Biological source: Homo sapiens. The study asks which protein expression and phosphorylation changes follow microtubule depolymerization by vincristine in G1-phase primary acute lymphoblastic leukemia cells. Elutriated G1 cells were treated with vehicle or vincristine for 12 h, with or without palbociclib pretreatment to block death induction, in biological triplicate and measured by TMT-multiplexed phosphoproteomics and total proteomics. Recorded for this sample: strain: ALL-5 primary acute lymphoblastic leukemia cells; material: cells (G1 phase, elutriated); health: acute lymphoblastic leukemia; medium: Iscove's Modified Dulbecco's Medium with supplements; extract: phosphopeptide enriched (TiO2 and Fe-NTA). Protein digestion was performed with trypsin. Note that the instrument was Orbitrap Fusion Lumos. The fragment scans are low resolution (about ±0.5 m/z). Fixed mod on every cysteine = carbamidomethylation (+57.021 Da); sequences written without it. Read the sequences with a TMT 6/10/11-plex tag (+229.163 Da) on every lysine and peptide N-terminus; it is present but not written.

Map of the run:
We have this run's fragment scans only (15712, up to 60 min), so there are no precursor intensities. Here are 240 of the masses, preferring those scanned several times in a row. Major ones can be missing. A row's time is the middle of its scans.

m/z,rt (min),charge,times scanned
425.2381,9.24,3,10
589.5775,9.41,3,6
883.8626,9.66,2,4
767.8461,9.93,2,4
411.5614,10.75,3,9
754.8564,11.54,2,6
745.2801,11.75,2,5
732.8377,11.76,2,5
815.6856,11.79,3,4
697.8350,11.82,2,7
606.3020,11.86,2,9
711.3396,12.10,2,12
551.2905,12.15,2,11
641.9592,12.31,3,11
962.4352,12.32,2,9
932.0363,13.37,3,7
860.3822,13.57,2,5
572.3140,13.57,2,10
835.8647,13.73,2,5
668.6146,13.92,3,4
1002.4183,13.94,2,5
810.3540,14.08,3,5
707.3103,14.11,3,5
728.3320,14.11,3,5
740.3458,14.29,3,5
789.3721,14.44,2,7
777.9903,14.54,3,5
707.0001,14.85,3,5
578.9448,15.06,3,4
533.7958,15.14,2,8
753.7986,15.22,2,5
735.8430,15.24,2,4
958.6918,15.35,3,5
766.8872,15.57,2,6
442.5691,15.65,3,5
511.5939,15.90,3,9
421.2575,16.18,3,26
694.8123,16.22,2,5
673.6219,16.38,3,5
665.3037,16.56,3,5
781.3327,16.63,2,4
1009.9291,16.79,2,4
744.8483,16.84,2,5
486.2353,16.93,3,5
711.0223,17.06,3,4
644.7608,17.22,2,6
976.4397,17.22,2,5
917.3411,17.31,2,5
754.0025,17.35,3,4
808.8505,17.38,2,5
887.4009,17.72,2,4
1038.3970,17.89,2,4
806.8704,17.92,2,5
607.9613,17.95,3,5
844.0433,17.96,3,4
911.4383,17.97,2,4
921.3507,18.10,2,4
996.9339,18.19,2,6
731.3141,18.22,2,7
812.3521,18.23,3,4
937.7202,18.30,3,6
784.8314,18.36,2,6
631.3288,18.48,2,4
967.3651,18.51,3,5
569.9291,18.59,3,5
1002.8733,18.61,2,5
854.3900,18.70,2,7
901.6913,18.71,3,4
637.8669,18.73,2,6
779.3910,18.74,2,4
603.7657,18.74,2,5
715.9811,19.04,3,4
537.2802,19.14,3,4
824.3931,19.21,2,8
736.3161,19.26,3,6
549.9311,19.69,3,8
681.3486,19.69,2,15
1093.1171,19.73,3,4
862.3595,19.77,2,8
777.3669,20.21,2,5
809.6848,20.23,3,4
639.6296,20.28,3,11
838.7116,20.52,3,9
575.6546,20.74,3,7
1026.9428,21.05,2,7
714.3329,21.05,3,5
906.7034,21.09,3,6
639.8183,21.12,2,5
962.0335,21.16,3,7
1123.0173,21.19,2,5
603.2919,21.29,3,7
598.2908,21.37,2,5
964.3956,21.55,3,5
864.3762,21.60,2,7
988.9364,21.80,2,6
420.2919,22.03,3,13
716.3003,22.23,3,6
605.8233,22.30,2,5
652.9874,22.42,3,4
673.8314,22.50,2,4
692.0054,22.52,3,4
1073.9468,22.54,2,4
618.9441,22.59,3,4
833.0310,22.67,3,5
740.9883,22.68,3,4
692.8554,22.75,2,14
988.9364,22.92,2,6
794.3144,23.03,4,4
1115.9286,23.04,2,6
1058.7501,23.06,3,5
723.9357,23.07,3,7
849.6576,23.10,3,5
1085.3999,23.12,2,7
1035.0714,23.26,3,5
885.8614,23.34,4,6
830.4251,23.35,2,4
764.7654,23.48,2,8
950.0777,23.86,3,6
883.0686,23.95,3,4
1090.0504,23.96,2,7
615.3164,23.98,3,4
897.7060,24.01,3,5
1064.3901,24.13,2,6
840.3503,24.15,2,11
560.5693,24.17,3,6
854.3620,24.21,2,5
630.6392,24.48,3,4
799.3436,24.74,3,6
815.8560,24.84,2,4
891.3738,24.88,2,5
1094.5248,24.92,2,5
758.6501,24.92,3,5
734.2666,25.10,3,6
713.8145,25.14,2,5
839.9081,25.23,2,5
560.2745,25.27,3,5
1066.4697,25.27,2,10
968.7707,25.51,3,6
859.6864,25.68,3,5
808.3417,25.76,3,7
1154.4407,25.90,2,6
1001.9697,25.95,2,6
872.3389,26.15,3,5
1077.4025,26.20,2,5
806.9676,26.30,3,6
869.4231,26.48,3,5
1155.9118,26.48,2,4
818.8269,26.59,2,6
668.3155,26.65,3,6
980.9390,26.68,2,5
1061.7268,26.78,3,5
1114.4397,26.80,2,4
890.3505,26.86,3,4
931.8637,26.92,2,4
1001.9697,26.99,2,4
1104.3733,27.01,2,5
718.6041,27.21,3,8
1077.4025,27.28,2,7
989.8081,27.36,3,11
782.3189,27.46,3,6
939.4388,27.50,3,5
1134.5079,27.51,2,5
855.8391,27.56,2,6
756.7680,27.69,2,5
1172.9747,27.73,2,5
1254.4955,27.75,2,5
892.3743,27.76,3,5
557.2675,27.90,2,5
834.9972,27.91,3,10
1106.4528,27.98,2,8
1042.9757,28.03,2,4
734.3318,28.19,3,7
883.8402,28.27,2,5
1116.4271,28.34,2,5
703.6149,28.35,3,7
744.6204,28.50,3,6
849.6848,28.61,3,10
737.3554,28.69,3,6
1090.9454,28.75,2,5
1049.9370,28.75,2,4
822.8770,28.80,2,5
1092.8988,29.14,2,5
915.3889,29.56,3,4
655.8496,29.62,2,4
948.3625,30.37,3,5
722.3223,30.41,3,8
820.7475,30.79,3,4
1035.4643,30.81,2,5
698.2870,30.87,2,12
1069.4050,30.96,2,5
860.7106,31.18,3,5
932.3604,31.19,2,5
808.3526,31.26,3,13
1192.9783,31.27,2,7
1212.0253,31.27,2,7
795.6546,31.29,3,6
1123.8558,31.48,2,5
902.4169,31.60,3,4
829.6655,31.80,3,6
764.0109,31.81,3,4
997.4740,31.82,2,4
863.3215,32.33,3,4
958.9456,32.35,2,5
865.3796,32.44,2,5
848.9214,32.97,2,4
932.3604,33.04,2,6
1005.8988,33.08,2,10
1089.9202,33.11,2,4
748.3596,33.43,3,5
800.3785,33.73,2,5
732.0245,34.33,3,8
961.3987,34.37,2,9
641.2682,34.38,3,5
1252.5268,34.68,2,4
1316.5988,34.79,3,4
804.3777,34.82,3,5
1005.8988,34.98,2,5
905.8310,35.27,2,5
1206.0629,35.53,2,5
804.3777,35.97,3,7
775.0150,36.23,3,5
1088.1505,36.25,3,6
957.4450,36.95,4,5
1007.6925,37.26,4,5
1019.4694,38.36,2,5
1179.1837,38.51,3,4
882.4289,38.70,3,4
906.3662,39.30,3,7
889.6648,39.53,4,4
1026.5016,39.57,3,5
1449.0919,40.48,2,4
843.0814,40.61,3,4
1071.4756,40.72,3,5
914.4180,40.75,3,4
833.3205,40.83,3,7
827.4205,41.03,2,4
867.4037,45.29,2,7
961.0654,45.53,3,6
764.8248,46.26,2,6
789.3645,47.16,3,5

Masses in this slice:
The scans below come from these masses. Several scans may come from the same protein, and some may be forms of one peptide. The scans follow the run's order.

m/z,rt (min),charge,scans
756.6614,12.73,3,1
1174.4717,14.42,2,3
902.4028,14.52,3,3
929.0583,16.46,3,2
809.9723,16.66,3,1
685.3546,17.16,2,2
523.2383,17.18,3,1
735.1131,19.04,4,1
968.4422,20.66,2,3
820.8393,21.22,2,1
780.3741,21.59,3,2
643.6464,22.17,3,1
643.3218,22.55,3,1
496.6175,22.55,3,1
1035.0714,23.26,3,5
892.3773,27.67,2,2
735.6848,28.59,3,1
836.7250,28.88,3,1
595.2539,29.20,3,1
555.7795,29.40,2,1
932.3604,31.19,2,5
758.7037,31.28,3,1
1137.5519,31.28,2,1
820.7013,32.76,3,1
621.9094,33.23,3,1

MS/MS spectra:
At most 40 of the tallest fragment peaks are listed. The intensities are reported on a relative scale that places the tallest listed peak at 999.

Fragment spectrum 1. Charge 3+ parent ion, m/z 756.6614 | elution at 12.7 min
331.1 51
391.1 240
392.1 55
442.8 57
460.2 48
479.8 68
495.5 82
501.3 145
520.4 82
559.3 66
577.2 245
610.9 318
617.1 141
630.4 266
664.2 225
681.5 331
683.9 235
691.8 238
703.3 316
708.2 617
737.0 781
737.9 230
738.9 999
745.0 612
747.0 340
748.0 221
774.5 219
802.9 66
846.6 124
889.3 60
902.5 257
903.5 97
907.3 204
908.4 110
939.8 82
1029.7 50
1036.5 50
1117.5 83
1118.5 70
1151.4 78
Interpreted peaks: {"391.1": "y3 +SER", "520.4": "y4 +E", "577.2": "y5 +G", "664.2": "y6 +S", "907.3": "y9 +GEG", "1036.5": "y10 +E", "1151.4": "y11 +D", "683.9": "y13^2 +SQ", "501.3": "b3 +GDV", "630.4": "b4 +E", "902.5": "b7 +GSQ", "495.5": "b8^2 +S", "1117.5": "b9 +Q", "617.1": "b10^2 +D", "681.5": "b11^2 +E", "802.9": "b14^2 +GEG", "846.6": "b15^2 +S", "939.8": "b17^2 +GE", "703.3": "y7-18", "889.3": "y9-18", "738.9": "y14-18^2", "774.5": "b13^2 or b6", "392.1": "y3 M+1", "903.5": "b7 M+1", "908.4": "y9 M+1", "1118.5": "b9 M+1"}
ID: GDVEGSQSQDEGEGSGESER
ID confidence: 99%
From: Structural maintenance of chromosomes protein 3 (SMC3, Q9UQE7)

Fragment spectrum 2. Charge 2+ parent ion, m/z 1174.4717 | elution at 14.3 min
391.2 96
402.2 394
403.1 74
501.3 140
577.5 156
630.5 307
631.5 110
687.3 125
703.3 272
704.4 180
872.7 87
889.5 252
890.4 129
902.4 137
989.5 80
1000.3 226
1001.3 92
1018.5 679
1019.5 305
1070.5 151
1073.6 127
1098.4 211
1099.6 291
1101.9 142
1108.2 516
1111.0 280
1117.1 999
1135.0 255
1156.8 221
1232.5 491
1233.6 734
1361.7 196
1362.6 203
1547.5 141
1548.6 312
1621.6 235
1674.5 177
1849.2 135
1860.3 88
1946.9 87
Relative to scan 1, this peptide measures about 79.97 Da heavier. The peaks in common include that scan's b3, b4, b7, y3 and y5.
Interpreted peaks: {"391.2": "y3 +SER", "577.5": "y5 +GE", "402.2": "b2 +GD", "501.3": "b3 +V", "630.5": "b4 +E", "687.3": "b5 +G", "902.4": "b7 +SQ", "989.5": "b8 +S", "1232.5": "b10 +QD", "1361.7": "b11 +E", "1547.5": "b13 +GE", "703.3": "y7-98", "889.5": "y9-98", "1018.5": "y10-98", "1098.4": "y10-18", "1099.6": "b9-18", "1946.9": "y18 or b18-98", "403.1": "b2 M+1", "631.5": "b4 M+1", "890.4": "y9-98 M+1", "1019.5": "y10-98 M+1", "1362.6": "b11 M+1"}
ID: GDVEGSQSQDEGEGS[+79.9663]GESER
ID confidence: 85%
Alternatives: GDVEGSQSQDEGEGSGES[+79.9663]ER (prob. 10%)
Localization is not certain.
From: Structural maintenance of chromosomes protein 3 (SMC3, Q9UQE7)

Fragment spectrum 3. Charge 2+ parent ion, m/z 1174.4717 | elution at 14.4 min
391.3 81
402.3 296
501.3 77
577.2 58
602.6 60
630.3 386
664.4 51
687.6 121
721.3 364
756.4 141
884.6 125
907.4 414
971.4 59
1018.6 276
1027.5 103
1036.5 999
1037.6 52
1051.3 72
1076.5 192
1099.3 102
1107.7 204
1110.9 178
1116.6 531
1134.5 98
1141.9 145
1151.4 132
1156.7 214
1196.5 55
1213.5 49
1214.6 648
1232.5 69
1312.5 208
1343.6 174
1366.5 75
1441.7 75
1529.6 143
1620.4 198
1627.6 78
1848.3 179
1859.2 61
The same precursor as scan 2 and at about the same time. A modification may sit on another residue here, which would move the fragments between the two sites. Shared peaks include that scan's b2, b3, b4, b5, y3 and y5.
Interpreted peaks: {"391.3": "y3 +SER", "577.2": "y5 +GE", "664.4": "y6 +S", "721.3": "y7 +G", "907.4": "y9 +GE", "1036.5": "y10 +E", "1151.4": "y11 +D", "1366.5": "y13 +SQ", "402.3": "b2 +GD", "501.3": "b3 +V", "630.3": "b4 +E", "687.6": "b5 +G", "1312.5": "b10", "1441.7": "b11 +E", "1627.6": "b13 +GE", "1134.5": "y11-17", "756.4": "b6-98", "884.6": "b7-98", "971.4": "b8-98", "1051.3": "b8-18", "1214.6": "b10-98", "1343.6": "b11-98", "1529.6": "b13-98", "1037.6": "y10 M+1"}
ID: GDVEGS[+79.9663]QSQDEGEGSGESER
ID confidence: 90%
Alternatives: GDVEGSQS[+79.9663]QDEGEGSGESER (prob. 5%)
Localization is not certain.
From: Structural maintenance of chromosomes protein 3 (SMC3, Q9UQE7)

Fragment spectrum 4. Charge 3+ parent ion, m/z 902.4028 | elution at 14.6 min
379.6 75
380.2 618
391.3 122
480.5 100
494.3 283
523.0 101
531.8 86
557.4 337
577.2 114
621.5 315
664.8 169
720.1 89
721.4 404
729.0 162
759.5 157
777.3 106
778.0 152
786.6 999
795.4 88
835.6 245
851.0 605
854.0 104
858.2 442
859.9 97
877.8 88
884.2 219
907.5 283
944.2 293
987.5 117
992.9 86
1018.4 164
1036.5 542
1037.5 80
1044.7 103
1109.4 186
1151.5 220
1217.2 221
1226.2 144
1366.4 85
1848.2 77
Relative to scan 2, this peptide measures about 357.26 Da heavier. Shared peaks include scan 2's y3 and y5. Moved by the same mass: scan 2's b2 to 759.5 (b3 here), b4 to 987.5 (b5 here), b5 to 1044.7 (b6 here).
Interpreted peaks: {"391.3": "y3 +SER", "577.2": "y5 +GE", "721.4": "y7 +GS", "907.5": "y9 +GE", "1036.5": "y10 +E", "1151.5": "y11 +D", "1366.4": "y13 +SQ", "859.9": "y16^2 +GS[+79.9663]Q", "759.5": "b3 +KGD", "380.2": "b3^2", "987.5": "b5 +VE", "494.3": "b5^2", "1044.7": "b6 +G", "523.0": "b6^2", "778.0": "b10^2", "835.6": "b11^2 +D", "992.9": "b14^2 +EGE", "1018.4": "y10-18", "557.4": "b7-98^2", "621.5": "b8-98^2", "664.8": "b9-98^2", "729.0": "b10-98^2", "786.6": "b11-98^2", "851.0": "b12-98^2", "944.2": "b14-98^2", "1109.4": "b18-98^2", "1217.2": "b20-98^2", "1037.5": "y10 M+1"}
ID: KGDVEGS[+79.9663]QSQDEGEGSGESER
ID confidence: 98%
From: Structural maintenance of chromosomes protein 3 (SMC3, Q9UQE7)

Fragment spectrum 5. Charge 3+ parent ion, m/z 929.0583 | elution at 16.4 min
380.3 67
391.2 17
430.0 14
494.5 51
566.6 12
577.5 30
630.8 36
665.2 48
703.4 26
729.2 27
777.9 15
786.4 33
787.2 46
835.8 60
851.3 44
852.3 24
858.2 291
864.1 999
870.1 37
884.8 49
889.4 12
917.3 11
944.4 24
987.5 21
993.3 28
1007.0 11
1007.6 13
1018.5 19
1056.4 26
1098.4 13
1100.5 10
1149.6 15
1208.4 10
Interpreted peaks: {"380.3": "b3^2 +KGD", "858.2": "b4 +V", "993.3": "b14^2", "703.4": "y7-98", "889.4": "y9-98", "665.2": "b9-98^2", "729.2": "b10-98^2", "786.4": "b11-98^2", "944.4": "b14-98^2", "1056.4": "b16-98^2"}
ID: KGDVEGSQS[+79.9663]QDEGEGS[+79.9663]GESER
ID confidence: 55%
Alternatives: KGDVEGS[+79.9663]QSQDEGEGS[+79.9663]GESER (prob. 30%); KGDVEGSQS[+79.9663]QDEGEGSGES[+79.9663]ER (prob. 10%)
Localization is not certain.
From: Structural maintenance of chromosomes protein 3 (SMC3, Q9UQE7)

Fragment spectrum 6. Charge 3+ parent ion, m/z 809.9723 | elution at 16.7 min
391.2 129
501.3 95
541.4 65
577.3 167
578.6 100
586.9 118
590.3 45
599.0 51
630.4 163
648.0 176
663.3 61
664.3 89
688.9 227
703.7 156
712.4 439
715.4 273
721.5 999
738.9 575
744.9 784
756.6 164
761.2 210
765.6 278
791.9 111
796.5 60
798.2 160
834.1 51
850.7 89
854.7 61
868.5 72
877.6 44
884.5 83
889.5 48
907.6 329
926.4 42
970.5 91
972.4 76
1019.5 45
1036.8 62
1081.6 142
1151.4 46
Compared with scan 2, this peptide measures about 79.97 Da heavier. Recurring here: scan 2's b3, b4, y3 and y5.
Interpreted peaks: {"391.2": "y3 +SER", "577.3": "y5 +GE", "664.3": "y6 +S", "721.5": "y7 +G", "907.6": "y9 +GE", "1151.4": "y11 +DE", "501.3": "b3 +GDV", "630.4": "b4 +E", "761.2": "b11^2", "926.4": "b15^2", "889.5": "y9-18", "738.9": "y14-98^2", "884.5": "b7-98", "590.3": "b9-98^2", "648.0": "b10-98^2", "712.4": "b11-98^2", "834.1": "b14-98^2", "877.6": "b15-98^2", "970.5": "b17-98^2"}
ID: GDVEGS[+79.9663]QS[+79.9663]QDEGEGSGESER
ID confidence: 99%
From: Structural maintenance of chromosomes protein 3 (SMC3, Q9UQE7)

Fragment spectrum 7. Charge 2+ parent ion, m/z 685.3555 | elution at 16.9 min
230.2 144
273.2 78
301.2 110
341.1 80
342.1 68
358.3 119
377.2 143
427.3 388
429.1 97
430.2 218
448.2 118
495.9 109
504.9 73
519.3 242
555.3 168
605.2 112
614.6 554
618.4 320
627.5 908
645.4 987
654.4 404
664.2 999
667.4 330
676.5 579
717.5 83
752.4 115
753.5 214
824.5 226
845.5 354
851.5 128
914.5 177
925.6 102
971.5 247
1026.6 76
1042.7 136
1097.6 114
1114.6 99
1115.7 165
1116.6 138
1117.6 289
Interpreted peaks: {"448.2": "y4", "519.3": "y5 +A", "618.4": "y6 +V", "717.5": "y7 +V", "845.5": "y8 +Q", "301.2": "b1 +A", "358.3": "b2 +G", "752.4": "b5 +S[+79.9663]QV", "851.5": "b6 +V", "430.2": "y4-18", "914.5": "y9-98", "971.5": "y10-98", "427.3": "b3-98", "555.3": "b4-98", "654.4": "b5-98", "753.5": "b6-98", "824.5": "b7-98", "925.6": "b8-98", "1026.6": "b9-98", "1097.6": "b10-98", "273.2": "a1", "676.5": "p-18^2"}
ID: AGS[+79.9663]QVVATTAR
ID confidence: 99%
From: FUN14 domain-containing protein 2 (FUNDC2, Q9BWH2)

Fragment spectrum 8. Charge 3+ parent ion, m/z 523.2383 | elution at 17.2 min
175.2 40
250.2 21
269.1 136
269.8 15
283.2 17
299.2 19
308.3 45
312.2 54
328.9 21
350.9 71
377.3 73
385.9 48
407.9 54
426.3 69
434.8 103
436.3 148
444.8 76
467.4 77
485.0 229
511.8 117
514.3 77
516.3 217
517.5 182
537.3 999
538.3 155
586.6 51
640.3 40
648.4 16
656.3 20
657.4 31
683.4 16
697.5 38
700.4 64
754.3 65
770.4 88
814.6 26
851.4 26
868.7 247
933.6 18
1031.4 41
Interpreted peaks: {"175.2": "y1 +R", "312.2": "y2 +H", "537.3": "y4 +PQ", "269.1": "y4^2", "700.4": "y5 +Y", "350.9": "y5^2", "814.6": "y6 +N", "407.9": "y6^2", "640.3": "b3 +S[+79.9663]WG", "754.3": "b4 +N", "434.8": "b5^2 +N", "1031.4": "b6 +Y", "697.5": "b9^2 +PQH", "485.0": "y8-17^2", "656.3": "b4-98", "770.4": "b5-98", "851.4": "b5-17", "385.9": "b5-98^2", "933.6": "b6-98", "467.4": "b6-98^2", "648.4": "b9-98^2", "517.5": "p-18^3", "538.3": "y4 M+1"}
ID: S[+79.9663]WGNNYPQHR
ID confidence: 99%
From: RNA guanine-N7 methyltransferase activating subunit (RAMAC, Q9BTL3) (or a close relative)

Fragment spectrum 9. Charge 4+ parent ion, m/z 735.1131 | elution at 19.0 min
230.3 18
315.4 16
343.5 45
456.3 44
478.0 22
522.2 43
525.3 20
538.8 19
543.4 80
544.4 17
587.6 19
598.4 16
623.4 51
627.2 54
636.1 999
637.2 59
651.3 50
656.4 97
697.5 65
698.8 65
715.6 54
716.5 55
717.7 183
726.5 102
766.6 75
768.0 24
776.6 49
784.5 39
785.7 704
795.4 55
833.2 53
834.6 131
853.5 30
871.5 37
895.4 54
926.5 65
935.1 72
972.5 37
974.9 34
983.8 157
Interpreted peaks: {"522.2": "y4", "651.3": "y5 +E", "636.1": "y11^2", "983.8": "y17^2", "656.4": "y17^3", "343.5": "b1 +I", "456.3": "b2 +I", "543.4": "b3 +S", "697.5": "b5 +PG", "784.5": "b6 +S", "871.5": "b7 +S", "972.5": "b8 +T", "834.6": "b14^2", "853.5": "b7-18", "785.7": "b14-98^2", "544.4": "b3 M+1"}
ID: IISPGSSTPSSTRS[+79.9663]PPPGRDESYPR
ID confidence: 85%
Alternatives: IISPGSSTPSS[+79.9663]TRSPPPGRDESYPR (prob. 5%)
Localization is not certain.
From: Regulation of nuclear pre-mRNA domain-containing protein 2 (RPRD2, Q5VT52)

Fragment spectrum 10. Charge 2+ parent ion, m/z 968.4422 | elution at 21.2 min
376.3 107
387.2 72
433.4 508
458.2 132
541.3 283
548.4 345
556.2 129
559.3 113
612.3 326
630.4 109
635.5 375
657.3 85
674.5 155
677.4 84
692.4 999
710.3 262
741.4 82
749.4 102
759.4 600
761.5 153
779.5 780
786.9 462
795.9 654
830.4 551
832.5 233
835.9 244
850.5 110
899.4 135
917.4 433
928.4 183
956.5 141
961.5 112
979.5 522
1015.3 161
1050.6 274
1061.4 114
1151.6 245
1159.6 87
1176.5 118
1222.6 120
Interpreted peaks: none made
ID: unassigned

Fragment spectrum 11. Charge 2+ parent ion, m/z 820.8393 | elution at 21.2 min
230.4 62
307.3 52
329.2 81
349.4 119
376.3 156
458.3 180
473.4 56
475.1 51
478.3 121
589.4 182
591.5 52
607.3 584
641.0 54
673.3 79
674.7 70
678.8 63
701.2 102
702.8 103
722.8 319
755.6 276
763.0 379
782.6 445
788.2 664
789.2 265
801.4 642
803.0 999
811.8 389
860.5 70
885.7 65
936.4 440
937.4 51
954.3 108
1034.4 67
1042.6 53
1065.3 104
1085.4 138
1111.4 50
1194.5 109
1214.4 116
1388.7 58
Interpreted peaks: {"349.4": "y3 +SSR", "478.3": "y4 +E", "607.3": "y5 +E", "329.2": "b1 +V", "458.3": "b2 +E", "589.4": "b3 +M", "954.3": "y8-98", "1085.4": "y9-98", "1214.4": "y10-98", "936.4": "b6-98", "1194.5": "b8-98", "811.8": "p-18^2", "937.4": "b6-98 M+1"}
ID: VEMYS[+79.9663]DEESSR
ID confidence: 99%
From: Zinc finger protein Eos (IKZF4, Q9H2S9)

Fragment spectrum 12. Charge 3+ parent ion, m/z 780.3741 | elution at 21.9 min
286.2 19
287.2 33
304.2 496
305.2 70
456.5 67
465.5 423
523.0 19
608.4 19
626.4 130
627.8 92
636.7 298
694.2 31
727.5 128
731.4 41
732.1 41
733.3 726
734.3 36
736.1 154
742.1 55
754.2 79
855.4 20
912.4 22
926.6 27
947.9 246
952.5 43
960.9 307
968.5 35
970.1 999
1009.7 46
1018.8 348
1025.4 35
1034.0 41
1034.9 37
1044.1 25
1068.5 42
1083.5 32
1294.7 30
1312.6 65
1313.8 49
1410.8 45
Interpreted peaks: {"304.2": "y2 +ER", "465.5": "y8^2", "636.7": "y11^2 +NID", "694.2": "y12^2 +D", "1068.5": "b8", "1410.8": "b11 +NID", "960.9": "b16^2", "1018.8": "b17^2 +D", "1312.6": "b11-98", "736.1": "b13-98^2", "1009.7": "b17-18^2", "1034.0": "b18-98^2", "627.8": "y11-18^2 or y11-17^2", "1313.8": "b11-98 M+1"}
ID: GPTS[+79.9663]TSIDNIDGTPVRDER
ID confidence: 55%
Alternatives: GPT[+79.9663]STSIDNIDGTPVRDER (prob. 20%); GPTSTS[+79.9663]IDNIDGTPVRDER (prob. 20%); GPTST[+79.9663]SIDNIDGTPVRDER (prob. 5%)
Localization is not certain.
From: Regulation of nuclear pre-mRNA domain-containing protein 2 (RPRD2, Q5VT52)

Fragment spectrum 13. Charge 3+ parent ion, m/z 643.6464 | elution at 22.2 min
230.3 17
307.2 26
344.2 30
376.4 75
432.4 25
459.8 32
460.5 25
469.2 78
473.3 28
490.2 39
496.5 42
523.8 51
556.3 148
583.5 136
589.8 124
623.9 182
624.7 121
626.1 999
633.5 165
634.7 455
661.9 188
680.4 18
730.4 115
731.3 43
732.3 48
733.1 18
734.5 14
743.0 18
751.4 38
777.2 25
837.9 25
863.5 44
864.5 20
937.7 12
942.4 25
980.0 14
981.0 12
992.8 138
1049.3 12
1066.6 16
Interpreted peaks: {"490.2": "y2 +NK", "751.4": "y4 +M[+15.9949]N", "469.2": "y5^2 +W", "1066.6": "y6 +E", "634.7": "y8^2 +AM", "732.3": "b5", "863.5": "b6 +M", "432.4": "b6^2", "589.8": "b8^2 +EW", "777.2": "b11^2 +M[+15.9949]NN", "473.3": "y2-17", "626.1": "y8-18^2", "864.5": "b6 M+1"}
ID: STNEAMEWM[+15.9949]NNK
ID confidence: 99%
From: Heat shock 70 kDa protein 4 (HSPA4, P34932)

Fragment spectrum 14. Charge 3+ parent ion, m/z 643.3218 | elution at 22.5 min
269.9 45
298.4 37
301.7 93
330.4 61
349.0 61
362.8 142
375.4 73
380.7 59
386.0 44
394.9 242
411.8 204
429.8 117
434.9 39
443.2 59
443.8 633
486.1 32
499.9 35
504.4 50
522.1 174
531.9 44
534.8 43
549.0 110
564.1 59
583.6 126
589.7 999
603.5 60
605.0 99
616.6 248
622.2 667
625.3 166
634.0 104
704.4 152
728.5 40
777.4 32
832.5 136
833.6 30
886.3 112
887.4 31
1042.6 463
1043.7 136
Interpreted peaks: {"504.4": "y4", "603.5": "y5 +V", "704.4": "y6 +T", "832.5": "y7 +Q", "1042.6": "y9 +PI", "522.1": "y9^2", "886.3": "b5", "443.8": "b5^2", "549.0": "b7^2 +PI", "777.4": "b11^2", "301.7": "b3-98^2", "330.4": "b4-98^2", "394.9": "b5-98^2", "443.2": "b6-98^2", "499.9": "b7-98^2", "564.1": "b8-98^2", "728.5": "b11-98^2", "833.6": "y7 M+1", "887.4": "b5 M+1", "1043.7": "y9 M+1"}
ID: RM[+15.9949]S[+79.9663]GEPIQTVESIR
ID confidence: 99%
From: Regulation of nuclear pre-mRNA domain-containing protein 2 (RPRD2, Q5VT52)

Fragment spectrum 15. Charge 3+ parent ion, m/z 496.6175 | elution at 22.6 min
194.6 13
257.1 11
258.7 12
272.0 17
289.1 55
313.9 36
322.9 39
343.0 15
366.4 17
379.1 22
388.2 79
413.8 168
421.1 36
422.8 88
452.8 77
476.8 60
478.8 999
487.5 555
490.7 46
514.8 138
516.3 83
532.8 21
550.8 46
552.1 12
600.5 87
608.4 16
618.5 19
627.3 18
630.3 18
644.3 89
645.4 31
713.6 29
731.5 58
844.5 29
Interpreted peaks: {"289.1": "y2 +NR", "388.2": "y3 +V", "516.3": "y4 +Q", "644.3": "y5 +Q", "322.9": "y5^2", "379.1": "y6^2 +L", "731.5": "b5", "844.5": "b6 +L", "422.8": "b6^2", "550.8": "b8^2 +QQ", "600.5": "b9^2 +V", "413.8": "b6-18^2", "490.7": "p-18^3", "645.4": "y5 M+1"}
ID: LSAETLQQVNR
ID confidence: 99%
From: Pseudouridylate synthase 1 homolog (PUS1, Q9Y606)

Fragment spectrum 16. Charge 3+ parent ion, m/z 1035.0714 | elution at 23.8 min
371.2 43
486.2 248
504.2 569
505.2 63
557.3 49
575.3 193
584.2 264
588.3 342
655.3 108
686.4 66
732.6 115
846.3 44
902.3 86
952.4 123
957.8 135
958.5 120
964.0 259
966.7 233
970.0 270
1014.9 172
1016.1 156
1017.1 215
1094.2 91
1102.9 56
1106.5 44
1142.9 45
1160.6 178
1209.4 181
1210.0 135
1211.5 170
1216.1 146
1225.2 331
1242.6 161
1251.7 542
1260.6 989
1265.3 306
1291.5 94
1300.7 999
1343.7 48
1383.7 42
Interpreted peaks: {"686.4": "y5", "1251.7": "b9", "958.5": "b15^2", "1209.4": "b19^2", "964.0": "y17-98^2", "1160.6": "b19-98^2"}
ID: DSEEM[+15.9949]EIDGDPFSAFGFS[+79.9663]MNGY[+79.9663]PR
ID confidence: 35%
Alternatives: DSEEM[+15.9949]EIDGDPFS[+79.9663]AFGFS[+79.9663]MNGYPR (prob. 10%); DSEEMEIDGDPFSAFGFS[+79.9663]M[+15.9949]NGY[+79.9663]PR (prob. 5%)
Localization is not certain.
From: DnaJ homolog subfamily B member 4 (DNAJB4, Q9UDY4), if the peptide is right

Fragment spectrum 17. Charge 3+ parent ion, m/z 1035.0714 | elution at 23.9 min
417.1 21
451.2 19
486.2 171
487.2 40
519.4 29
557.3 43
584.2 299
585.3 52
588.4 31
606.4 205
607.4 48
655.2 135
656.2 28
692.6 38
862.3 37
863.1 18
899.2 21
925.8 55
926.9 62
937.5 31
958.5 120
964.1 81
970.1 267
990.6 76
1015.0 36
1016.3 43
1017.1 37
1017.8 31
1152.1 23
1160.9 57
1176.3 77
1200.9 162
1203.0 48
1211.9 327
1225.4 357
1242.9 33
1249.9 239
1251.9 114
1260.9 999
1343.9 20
Interpreted peaks: {"606.4": "y5", "926.9": "y15^2", "1249.9": "b19^2", "588.4": "y5-18", "964.1": "y17-98^2", "1200.9": "b19-98^2", "607.4": "y5 M+1"}
ID: DSEEM[+15.9949]EIDGDPFS[+79.9663]AFGFS[+79.9663]MNGYPR
ID confidence: 20%
Alternatives: DS[+79.9663]EEM[+15.9949]EIDGDPFS[+79.9663]AFGFSMNGYPR (prob. 20%); DS[+79.9663]EEM[+15.9949]EIDGDPFSAFGFS[+79.9663]MNGYPR (prob. 15%)
Localization is not certain.
From: DnaJ homolog subfamily B member 4 (DNAJB4, Q9UDY4), if the peptide is right

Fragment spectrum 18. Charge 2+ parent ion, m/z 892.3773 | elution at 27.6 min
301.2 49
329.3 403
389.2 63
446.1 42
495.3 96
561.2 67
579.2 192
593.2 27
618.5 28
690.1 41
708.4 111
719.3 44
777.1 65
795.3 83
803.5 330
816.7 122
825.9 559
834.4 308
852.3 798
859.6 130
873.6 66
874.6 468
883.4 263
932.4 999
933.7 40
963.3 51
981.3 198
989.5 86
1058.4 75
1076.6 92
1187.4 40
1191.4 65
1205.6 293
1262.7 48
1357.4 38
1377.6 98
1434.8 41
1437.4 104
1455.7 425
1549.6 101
Interpreted peaks: {"579.2": "y6", "708.4": "y7 +E", "795.3": "y8 +S", "852.3": "y9 +G", "981.3": "y10 +E", "1191.4": "y12 +PL", "1455.7": "y14 +PS[+79.9663]", "329.3": "b1 +V", "593.2": "b3 +PS[+79.9663]", "803.5": "b5 +PL", "932.4": "b6 +E", "989.5": "b7 +G", "1076.6": "b8 +S", "1205.6": "b9 +E", "1262.7": "b10 +G", "1377.6": "b11 +D", "1434.8": "b12 +G", "1549.6": "b13 +D", "389.2": "y4-18", "561.2": "y6-18", "690.1": "y7-18", "963.3": "y10-18", "1357.4": "y14-98", "495.3": "b3-98", "834.4": "b6-98", "1058.4": "b8-18", "301.2": "a1", "883.4": "p-18^2"}
ID: VPS[+79.9663]PLEGSEGDGDTD
ID confidence: 99%
From: Pseudouridylate synthase 1 homolog (PUS1, Q9Y606)

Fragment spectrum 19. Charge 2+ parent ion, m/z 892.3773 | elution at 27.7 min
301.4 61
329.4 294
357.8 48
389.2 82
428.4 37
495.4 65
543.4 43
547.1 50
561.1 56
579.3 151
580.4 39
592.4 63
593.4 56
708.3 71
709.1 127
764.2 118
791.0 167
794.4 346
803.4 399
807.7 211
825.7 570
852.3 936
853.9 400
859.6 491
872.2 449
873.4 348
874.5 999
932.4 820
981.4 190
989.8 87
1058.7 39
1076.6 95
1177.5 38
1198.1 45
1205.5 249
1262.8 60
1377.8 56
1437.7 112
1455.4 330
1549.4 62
Same precursor as scan 18 and at about the same time. Recurring here: that scan's b9, b10, b11, y6, y7, y9, y10 and y14.
Interpreted peaks: {"579.3": "y6", "708.3": "y7 +E", "852.3": "y9 +GS", "981.4": "y10 +E", "1455.4": "y14", "329.4": "b1 +V", "803.4": "b5", "932.4": "b6 +E", "989.8": "b7 +G", "1076.6": "b8 +S", "1205.5": "b9 +E", "1262.8": "b10 +G", "1377.8": "b11 +D", "389.2": "y4-18", "561.1": "y6-18", "1437.7": "y14-18", "495.4": "b3-98", "592.4": "b4-98", "1058.7": "b8-18", "301.4": "a1", "1177.5": "a9", "580.4": "y6 M+1"}
ID: VPS[+79.9663]PLEGSEGDGDTD
ID confidence: 99%
From: Pseudouridylate synthase 1 homolog (PUS1, Q9Y606)

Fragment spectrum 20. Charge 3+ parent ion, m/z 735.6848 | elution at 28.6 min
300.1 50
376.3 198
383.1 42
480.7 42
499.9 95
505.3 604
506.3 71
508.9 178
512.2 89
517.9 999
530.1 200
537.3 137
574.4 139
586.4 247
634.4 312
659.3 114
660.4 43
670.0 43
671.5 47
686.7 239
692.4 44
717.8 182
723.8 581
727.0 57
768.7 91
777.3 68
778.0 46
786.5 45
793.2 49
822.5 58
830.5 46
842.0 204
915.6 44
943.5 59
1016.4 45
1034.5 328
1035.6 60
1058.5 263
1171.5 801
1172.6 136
Interpreted peaks: {"376.3": "y1 +K", "505.3": "y2 +E", "634.4": "y3 +E", "822.5": "y5 +ST", "1034.5": "y7 +PD", "517.9": "y7^2", "574.4": "y8^2 +L", "768.7": "y11^2 +CLD", "830.5": "b5", "943.5": "b6 +L", "1058.5": "b7 +D", "530.1": "b7^2", "1171.5": "b8 +L", "586.4": "b8^2", "692.4": "b10^2 +PD", "786.5": "b12^2 +ST", "508.9": "y7-18^2", "480.7": "b7-98^2", "537.3": "b8-98^2", "686.7": "b11-98^2", "727.0": "b11-18^2", "777.3": "b12-18^2", "842.0": "b13-18^2", "506.3": "y2 M+1", "1035.6": "y7 M+1", "1172.6": "b8 M+1"}
ID: VS[+79.9663]SSCLDLPDSTEEK
ID confidence: 40%
Alternatives: VSS[+79.9663]SCLDLPDSTEEK (prob. 30%); VSSS[+79.9663]CLDLPDSTEEK (prob. 25%)
Localization is not certain.
From: Regulation of nuclear pre-mRNA domain-containing protein 2 (RPRD2, Q5VT52)

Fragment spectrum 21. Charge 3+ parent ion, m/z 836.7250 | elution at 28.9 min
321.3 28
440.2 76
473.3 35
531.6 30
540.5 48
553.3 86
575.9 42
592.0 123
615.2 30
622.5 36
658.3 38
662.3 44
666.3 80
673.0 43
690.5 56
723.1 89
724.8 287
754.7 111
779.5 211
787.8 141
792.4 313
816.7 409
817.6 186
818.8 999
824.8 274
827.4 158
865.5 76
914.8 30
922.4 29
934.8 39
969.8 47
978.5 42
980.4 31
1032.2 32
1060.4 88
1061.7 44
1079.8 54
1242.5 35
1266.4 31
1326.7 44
Interpreted peaks: {"440.2": "y3 +HQR", "553.3": "y4 +L", "779.5": "y6 +LL", "1079.8": "y9 +TQA", "540.5": "y9^2", "658.3": "b4", "1266.4": "b10", "865.5": "b14^2", "1061.7": "y9-18", "473.3": "b3-98", "816.7": "b14-98^2", "666.3": "b11-98^2 or y5", "787.8": "y13-18^2 or y13-17^2"}
ID: SS[+79.9663]SSGSDDYAYTQALLLHQR
ID confidence: 30%
Alternatives: SSS[+79.9663]SGSDDYAYTQALLLHQR (prob. 25%); S[+79.9663]SSSGSDDYAYTQALLLHQR (prob. 25%); SSSS[+79.9663]GSDDYAYTQALLLHQR (prob. 10%)
Localization is not certain.
From: TGF-beta-activated kinase 1 and MAP3K7-binding protein 3 (TAB3, Q8N5C8)

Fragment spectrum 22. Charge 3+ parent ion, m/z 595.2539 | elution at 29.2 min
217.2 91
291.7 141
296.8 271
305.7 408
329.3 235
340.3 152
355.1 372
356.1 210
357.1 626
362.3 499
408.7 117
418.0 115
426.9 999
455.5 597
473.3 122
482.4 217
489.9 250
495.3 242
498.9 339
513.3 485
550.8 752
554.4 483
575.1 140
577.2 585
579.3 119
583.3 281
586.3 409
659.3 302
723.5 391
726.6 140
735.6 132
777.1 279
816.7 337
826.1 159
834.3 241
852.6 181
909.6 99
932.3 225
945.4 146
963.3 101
Interpreted peaks: {"579.3": "y6", "932.3": "y9 +GS[+79.9663]E", "329.3": "b1 +V", "513.3": "b3 +PS", "723.5": "b5 +PL", "852.6": "b6 +E", "909.6": "b7 +G", "455.5": "b7^2", "826.1": "b14^2", "217.2": "y2-18", "834.3": "y9-98", "963.3": "y10-98", "495.3": "b3-18", "489.9": "b8-98^2", "554.4": "b9-98^2", "726.6": "b13-98^2", "777.1": "b14-98^2"}
ID: VPSPLEGS[+79.9663]EGDGDTD
ID confidence: 70%
Alternatives: VPSPLEGSEGDGDT[+79.9663]D (prob. 20%)
Localization is not certain.
From: Pseudouridylate synthase 1 homolog (PUS1, Q9Y606)

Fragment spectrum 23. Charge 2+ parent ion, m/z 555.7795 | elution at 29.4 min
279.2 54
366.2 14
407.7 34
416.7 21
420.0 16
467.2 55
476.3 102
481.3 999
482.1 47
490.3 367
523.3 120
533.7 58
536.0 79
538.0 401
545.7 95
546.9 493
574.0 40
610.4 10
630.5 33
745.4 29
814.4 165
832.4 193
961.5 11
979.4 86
Interpreted peaks: {"279.2": "y2 +FL", "366.2": "y3 +S", "481.3": "y4 +D", "630.5": "b4", "745.4": "b5 +D", "832.4": "b6 +S", "979.4": "b7 +F", "814.4": "b6-18", "961.5": "b7-18", "546.9": "p-18^2"}
ID: AEAEDSFL
ID confidence: 99%
From: Platelet-derived growth factor receptor beta (PDGFRB, P09619)

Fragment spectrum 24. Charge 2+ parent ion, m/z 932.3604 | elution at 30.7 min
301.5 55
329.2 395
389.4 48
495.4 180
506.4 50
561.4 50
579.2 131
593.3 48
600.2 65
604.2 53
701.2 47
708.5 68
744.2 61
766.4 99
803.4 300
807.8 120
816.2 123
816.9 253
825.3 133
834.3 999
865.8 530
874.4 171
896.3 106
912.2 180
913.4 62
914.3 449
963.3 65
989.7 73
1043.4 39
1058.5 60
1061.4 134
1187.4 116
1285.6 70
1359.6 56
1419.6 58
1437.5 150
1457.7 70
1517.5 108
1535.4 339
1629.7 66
Compared with scan 18, the neutral mass is about 79.97 Da heavier. Shared peaks include scan 18's b1, b3, b5, b7 and y6. Moved by the same mass: scan 18's b9 to 1285.6, b11 to 1457.7, b13 to 1629.7, y10 to 1061.4, y14 to 1535.4.
Interpreted peaks: {"579.2": "y6", "1061.4": "y10", "1535.4": "y14", "329.2": "b1 +V", "593.3": "b3 +PS[+79.9663]", "803.4": "b5 +PL", "989.7": "b7 +EG", "1285.6": "b9 +S[+79.9663]E", "1457.7": "b11 +GD", "1629.7": "b13 +GD", "561.4": "y6-18", "834.3": "y9-98", "963.3": "y10-98", "1043.4": "y10-18", "1437.5": "y14-98", "1517.5": "y14-18", "495.4": "b3-98", "1058.5": "b8-98", "1187.4": "b9-98", "1359.6": "b11-98", "301.5": "a1", "914.3": "b6-18 or y9-18"}
ID: VPS[+79.9663]PLEGS[+79.9663]EGDGDTD
ID confidence: 99%
From: Pseudouridylate synthase 1 homolog (PUS1, Q9Y606)

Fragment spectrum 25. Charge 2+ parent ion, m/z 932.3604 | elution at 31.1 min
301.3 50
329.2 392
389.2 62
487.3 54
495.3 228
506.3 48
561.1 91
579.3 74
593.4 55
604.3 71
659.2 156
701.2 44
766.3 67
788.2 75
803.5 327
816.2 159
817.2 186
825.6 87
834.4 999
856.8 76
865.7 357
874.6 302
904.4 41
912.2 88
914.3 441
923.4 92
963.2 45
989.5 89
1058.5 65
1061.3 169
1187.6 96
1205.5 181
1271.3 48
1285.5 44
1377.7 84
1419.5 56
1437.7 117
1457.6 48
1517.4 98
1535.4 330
Same precursor as scan 24 and at about the same time. Shared peaks include scan 24's b3, b5, b7, b9, b11, y6, y10 and y14.
Interpreted peaks: {"579.3": "y6", "1061.3": "y10", "1271.3": "y12 +PL", "1535.4": "y14 +PS[+79.9663]", "329.2": "b1 +V", "593.4": "b3 +PS[+79.9663]", "803.5": "b5 +PL", "989.5": "b7 +EG", "1285.5": "b9 +S[+79.9663]E", "1457.6": "b11 +GD", "389.2": "y4-18", "561.1": "y6-18", "963.2": "y10-98", "1517.4": "y14-18", "495.3": "b3-98", "834.4": "b6-98", "1058.5": "b8-98", "1187.6": "b9-98", "301.3": "a1", "904.4": "a6", "914.3": "y9-18 or b6-18", "923.4": "p-18^2"}
ID: VPS[+79.9663]PLEGS[+79.9663]EGDGDTD
ID confidence: 85%
Alternatives: VPS[+79.9663]PLEGSEGDGDT[+79.9663]D (prob. 15%)
Localization is not certain.
From: Pseudouridylate synthase 1 homolog (PUS1, Q9Y606)

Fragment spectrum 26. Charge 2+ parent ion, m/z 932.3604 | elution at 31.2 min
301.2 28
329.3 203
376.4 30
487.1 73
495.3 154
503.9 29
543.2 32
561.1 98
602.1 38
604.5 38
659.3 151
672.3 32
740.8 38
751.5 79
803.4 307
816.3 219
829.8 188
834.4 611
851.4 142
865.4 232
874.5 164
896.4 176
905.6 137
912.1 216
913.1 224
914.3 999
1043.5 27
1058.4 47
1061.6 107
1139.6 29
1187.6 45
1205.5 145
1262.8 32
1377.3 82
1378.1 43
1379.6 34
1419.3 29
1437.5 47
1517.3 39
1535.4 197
Same precursor as scan 24 and at about the same time. A modification may sit on another residue here, which would move the fragments between the two sites. Shared peaks include that scan's b1, b5, y10 and y14.
Interpreted peaks: {"487.1": "y4", "602.1": "y5 +D", "659.3": "y6 +G", "1061.6": "y10", "1535.4": "y14", "329.3": "b1 +V", "803.4": "b5", "1205.5": "b9", "1262.8": "b10 +G", "1377.3": "b11 +D", "503.9": "y5-98", "561.1": "y6-98", "1437.5": "y14-98", "1517.3": "y14-18", "495.3": "b3-98", "672.3": "b4-18", "914.3": "b6-18", "1058.4": "b8-18", "1187.6": "b9-18", "301.2": "a1", "834.4": "b6-98 or y9-98"}
ID: VPS[+79.9663]PLEGSEGDGDT[+79.9663]D
ID confidence: 95%
From: Pseudouridylate synthase 1 homolog (PUS1, Q9Y606)

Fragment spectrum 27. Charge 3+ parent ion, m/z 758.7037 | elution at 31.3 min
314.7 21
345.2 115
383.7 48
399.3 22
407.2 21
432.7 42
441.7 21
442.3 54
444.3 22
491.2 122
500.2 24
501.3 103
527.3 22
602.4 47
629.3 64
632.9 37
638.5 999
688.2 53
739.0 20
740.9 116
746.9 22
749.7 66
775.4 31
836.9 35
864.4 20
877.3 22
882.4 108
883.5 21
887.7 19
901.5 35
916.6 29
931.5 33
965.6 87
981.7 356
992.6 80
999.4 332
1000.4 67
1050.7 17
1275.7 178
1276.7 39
Interpreted peaks: {"345.2": "y3 +GIR", "444.3": "y4 +V", "501.3": "y5 +G", "602.4": "y6 +T", "992.6": "y9 +DQF", "1275.7": "y12 +PSV", "638.5": "y12^2", "775.4": "y15^2 +SSV", "999.4": "b8", "836.9": "b14^2", "965.6": "b17^2 +TGV", "629.3": "y12-18^2", "500.2": "b4-98", "882.4": "b7-18", "901.5": "b8-98", "632.9": "b11-18^2", "883.5": "b7-18 M+1", "1000.4": "b8 M+1", "1276.7": "y12 M+1"}
ID: GSGS[+79.9663]QSSVPSVDQFTGVGIR
ID confidence: 60%
Alternatives: GSGSQS[+79.9663]SVPSVDQFTGVGIR (prob. 20%); GS[+79.9663]GSQSSVPSVDQFTGVGIR (prob. 15%)
Localization is not certain.
From: Structural maintenance of chromosomes protein 3 (SMC3, Q9UQE7)

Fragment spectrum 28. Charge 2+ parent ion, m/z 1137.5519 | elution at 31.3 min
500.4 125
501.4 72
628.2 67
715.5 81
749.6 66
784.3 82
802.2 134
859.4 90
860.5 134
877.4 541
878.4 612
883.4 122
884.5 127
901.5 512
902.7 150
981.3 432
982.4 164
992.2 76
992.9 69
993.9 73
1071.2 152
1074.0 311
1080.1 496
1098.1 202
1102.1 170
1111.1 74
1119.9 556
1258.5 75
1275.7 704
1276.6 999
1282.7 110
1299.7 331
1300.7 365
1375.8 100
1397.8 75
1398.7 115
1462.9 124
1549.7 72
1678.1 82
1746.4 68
Interpreted peaks: {"749.6": "y7", "877.4": "y8 +Q", "1275.7": "y12", "1282.7": "b11", "1397.8": "b12 +D", "859.4": "y8-18", "860.5": "y8-17", "1258.5": "y12-17", "500.4": "b4-18", "628.2": "b5-18", "715.5": "b6-98", "802.2": "b7-98", "883.4": "b7-17", "901.5": "b8-98", "981.3": "b8-18", "1299.7": "b12-98", "902.7": "b8-98 M+1"}
ID: GSGSQS[+79.9663]SVPSVDQFTGVGIR
ID confidence: 35%
Alternatives: GSGS[+79.9663]QSSVPSVDQFTGVGIR (prob. 25%); GS[+79.9663]GSQSSVPSVDQFTGVGIR (prob. 25%)
Localization is not certain.
From: Structural maintenance of chromosomes protein 3 (SMC3, Q9UQE7)

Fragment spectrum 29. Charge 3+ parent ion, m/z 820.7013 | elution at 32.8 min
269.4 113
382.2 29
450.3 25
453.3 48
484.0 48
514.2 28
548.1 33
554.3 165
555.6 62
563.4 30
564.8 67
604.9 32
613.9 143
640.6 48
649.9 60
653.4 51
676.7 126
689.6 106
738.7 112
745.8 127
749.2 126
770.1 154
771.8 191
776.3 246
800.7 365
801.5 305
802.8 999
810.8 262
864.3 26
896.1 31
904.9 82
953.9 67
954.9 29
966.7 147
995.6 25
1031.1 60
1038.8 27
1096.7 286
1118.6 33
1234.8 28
Interpreted peaks: {"269.4": "y2 +HL", "382.2": "y3 +I", "453.3": "y4 +A", "554.3": "y5 +T", "653.4": "y6 +V", "966.7": "y9 +PTD", "484.0": "y9^2", "1234.8": "y11 +ST[+79.9663]", "864.3": "y15^2", "676.7": "b5", "613.9": "b10^2", "953.9": "b16^2", "1096.7": "b19^2 +TAI", "1038.8": "y20-98^2", "564.8": "b10-98^2", "604.9": "b10-18^2", "1031.1": "b18-18^2"}
ID: GSSSQGPS[+79.9663]QTST[+79.9663]PTDVTAIHL
ID confidence: 45%
Alternatives: GSSSQGPS[+79.9663]QTS[+79.9663]TPTDVTAIHL (prob. 20%); GS[+79.9663]SSQGPSQTST[+79.9663]PTDVTAIHL (prob. 5%)
Localization is not certain.
From: G1/S-specific cyclin-D3 (CCND3, P30281), if the peptide is right

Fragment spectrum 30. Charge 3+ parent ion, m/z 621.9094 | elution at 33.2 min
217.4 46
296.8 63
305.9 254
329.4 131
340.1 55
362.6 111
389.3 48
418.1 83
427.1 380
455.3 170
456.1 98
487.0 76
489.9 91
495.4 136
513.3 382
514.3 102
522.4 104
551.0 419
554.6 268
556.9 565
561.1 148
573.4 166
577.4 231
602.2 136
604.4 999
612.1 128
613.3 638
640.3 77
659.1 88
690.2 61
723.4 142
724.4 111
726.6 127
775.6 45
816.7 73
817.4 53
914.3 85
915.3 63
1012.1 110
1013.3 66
Same neutral mass as scan 26, in a different charge state, but 2 min later. A modification may sit on another residue here, which would move the fragments between the two sites. Shared peaks include that scan's b1, y4, y5 and y6.
Interpreted peaks: {"487.0": "y4", "602.2": "y5 +D", "659.1": "y6 +G", "1012.1": "y9 +GS[+79.9663]E", "329.4": "b1 +V", "513.3": "b3 +PS", "305.9": "b4^2 +P", "723.4": "b5 +L", "455.3": "b7^2 +EG", "775.6": "b13^2", "389.3": "y4-98", "561.1": "y6-98", "690.2": "y7-98", "914.3": "y9-98", "495.4": "b3-18", "489.9": "b8-98^2", "554.6": "b9-98^2", "640.3": "b11-98^2", "726.6": "b13-98^2", "816.7": "b14-98^2", "514.3": "b3 M+1", "915.3": "y9-98 M+1", "1013.3": "y9 M+1"}
ID: VPSPLEGS[+79.9663]EGDGDT[+79.9663]D
ID confidence: 99%
From: Pseudouridylate synthase 1 homolog (PUS1, Q9Y606)

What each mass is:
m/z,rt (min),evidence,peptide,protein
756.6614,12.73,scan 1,GDVEGSQSQDEGEGSGESER,SMC3
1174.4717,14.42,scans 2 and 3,GDVEGS[+79.9663]QSQDEGEGSGESER (site uncertain),SMC3
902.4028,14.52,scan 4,KGDVEGS[+79.9663]QSQDEGEGSGESER,SMC3
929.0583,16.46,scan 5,KGDVEGSQS[+79.9663]QDEGEGS[+79.9663]GESER (site uncertain),SMC3
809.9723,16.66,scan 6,GDVEGS[+79.9663]QS[+79.9663]QDEGEGSGESER,SMC3
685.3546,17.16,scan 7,AGS[+79.9663]QVVATTAR,FUNDC2
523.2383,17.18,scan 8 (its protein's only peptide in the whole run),S[+79.9663]WGNNYPQHR,RAMAC (or a close relative) (rests on one peptide)
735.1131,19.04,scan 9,IISPGSSTPSSTRS[+79.9663]PPPGRDESYPR (site uncertain),RPRD2
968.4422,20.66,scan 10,not assigned,-
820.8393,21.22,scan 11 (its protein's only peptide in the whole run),VEMYS[+79.9663]DEESSR,IKZF4 (rests on one peptide)
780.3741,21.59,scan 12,GPTS[+79.9663]TSIDNIDGTPVRDER (site uncertain),RPRD2
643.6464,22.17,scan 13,STNEAMEWM[+15.9949]NNK,HSPA4
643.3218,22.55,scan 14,RM[+15.9949]S[+79.9663]GEPIQTVESIR,RPRD2
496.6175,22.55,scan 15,LSAETLQQVNR,PUS1
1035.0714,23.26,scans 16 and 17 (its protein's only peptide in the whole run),DSEEM[+15.9949]EIDGDPFSAFGFS[+79.9663]MNGY[+79.9663]PR (only a guess),"DNAJB4, if the peptide is right (rests on one peptide)"
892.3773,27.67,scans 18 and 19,VPS[+79.9663]PLEGSEGDGDTD,PUS1
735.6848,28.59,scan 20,VS[+79.9663]SSCLDLPDSTEEK (site uncertain),RPRD2
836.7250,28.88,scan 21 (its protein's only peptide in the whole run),SS[+79.9663]SSGSDDYAYTQALLLHQR (site uncertain),TAB3 (rests on one peptide)
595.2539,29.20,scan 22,VPSPLEGS[+79.9663]EGDGDTD (site uncertain),PUS1
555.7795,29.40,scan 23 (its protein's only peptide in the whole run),AEAEDSFL,PDGFRB (rests on one peptide)
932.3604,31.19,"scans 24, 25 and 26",VPS[+79.9663]PLEGS[+79.9663]EGDGDTD,PUS1
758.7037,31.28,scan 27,GSGS[+79.9663]QSSVPSVDQFTGVGIR (site uncertain),SMC3
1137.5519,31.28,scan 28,GSGSQS[+79.9663]SVPSVDQFTGVGIR (site uncertain),SMC3
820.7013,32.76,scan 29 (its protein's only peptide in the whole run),GSSSQGPS[+79.9663]QTST[+79.9663]PTDVTAIHL (only a guess),"CCND3, if the peptide is right (rests on one peptide)"
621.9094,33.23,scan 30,VPSPLEGS[+79.9663]EGDGDT[+79.9663]D,PUS1

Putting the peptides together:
- Scans 1, 2, 3, 4, 5, 6, 27 and 28: 3 peptides of Structural maintenance of chromosomes protein 3 (SMC3, Q9UQE7). These scans cover residues 1059-1099 of its 1217 residues.
- Scans 9, 12, 14 and 20: 4 peptides of Regulation of nuclear pre-mRNA domain-containing protein 2 (RPRD2, Q5VT52). These scans cover residues 711-729, 756-780, 1067-1081 and 1097-1110 of its 1461 residues.
- Scans 15, 18, 19, 22, 24, 25, 26 and 30: 2 peptides of Pseudouridylate synthase 1 homolog (PUS1, Q9Y606). These scans cover residues 224-234 and 413-427 of its 427 residues.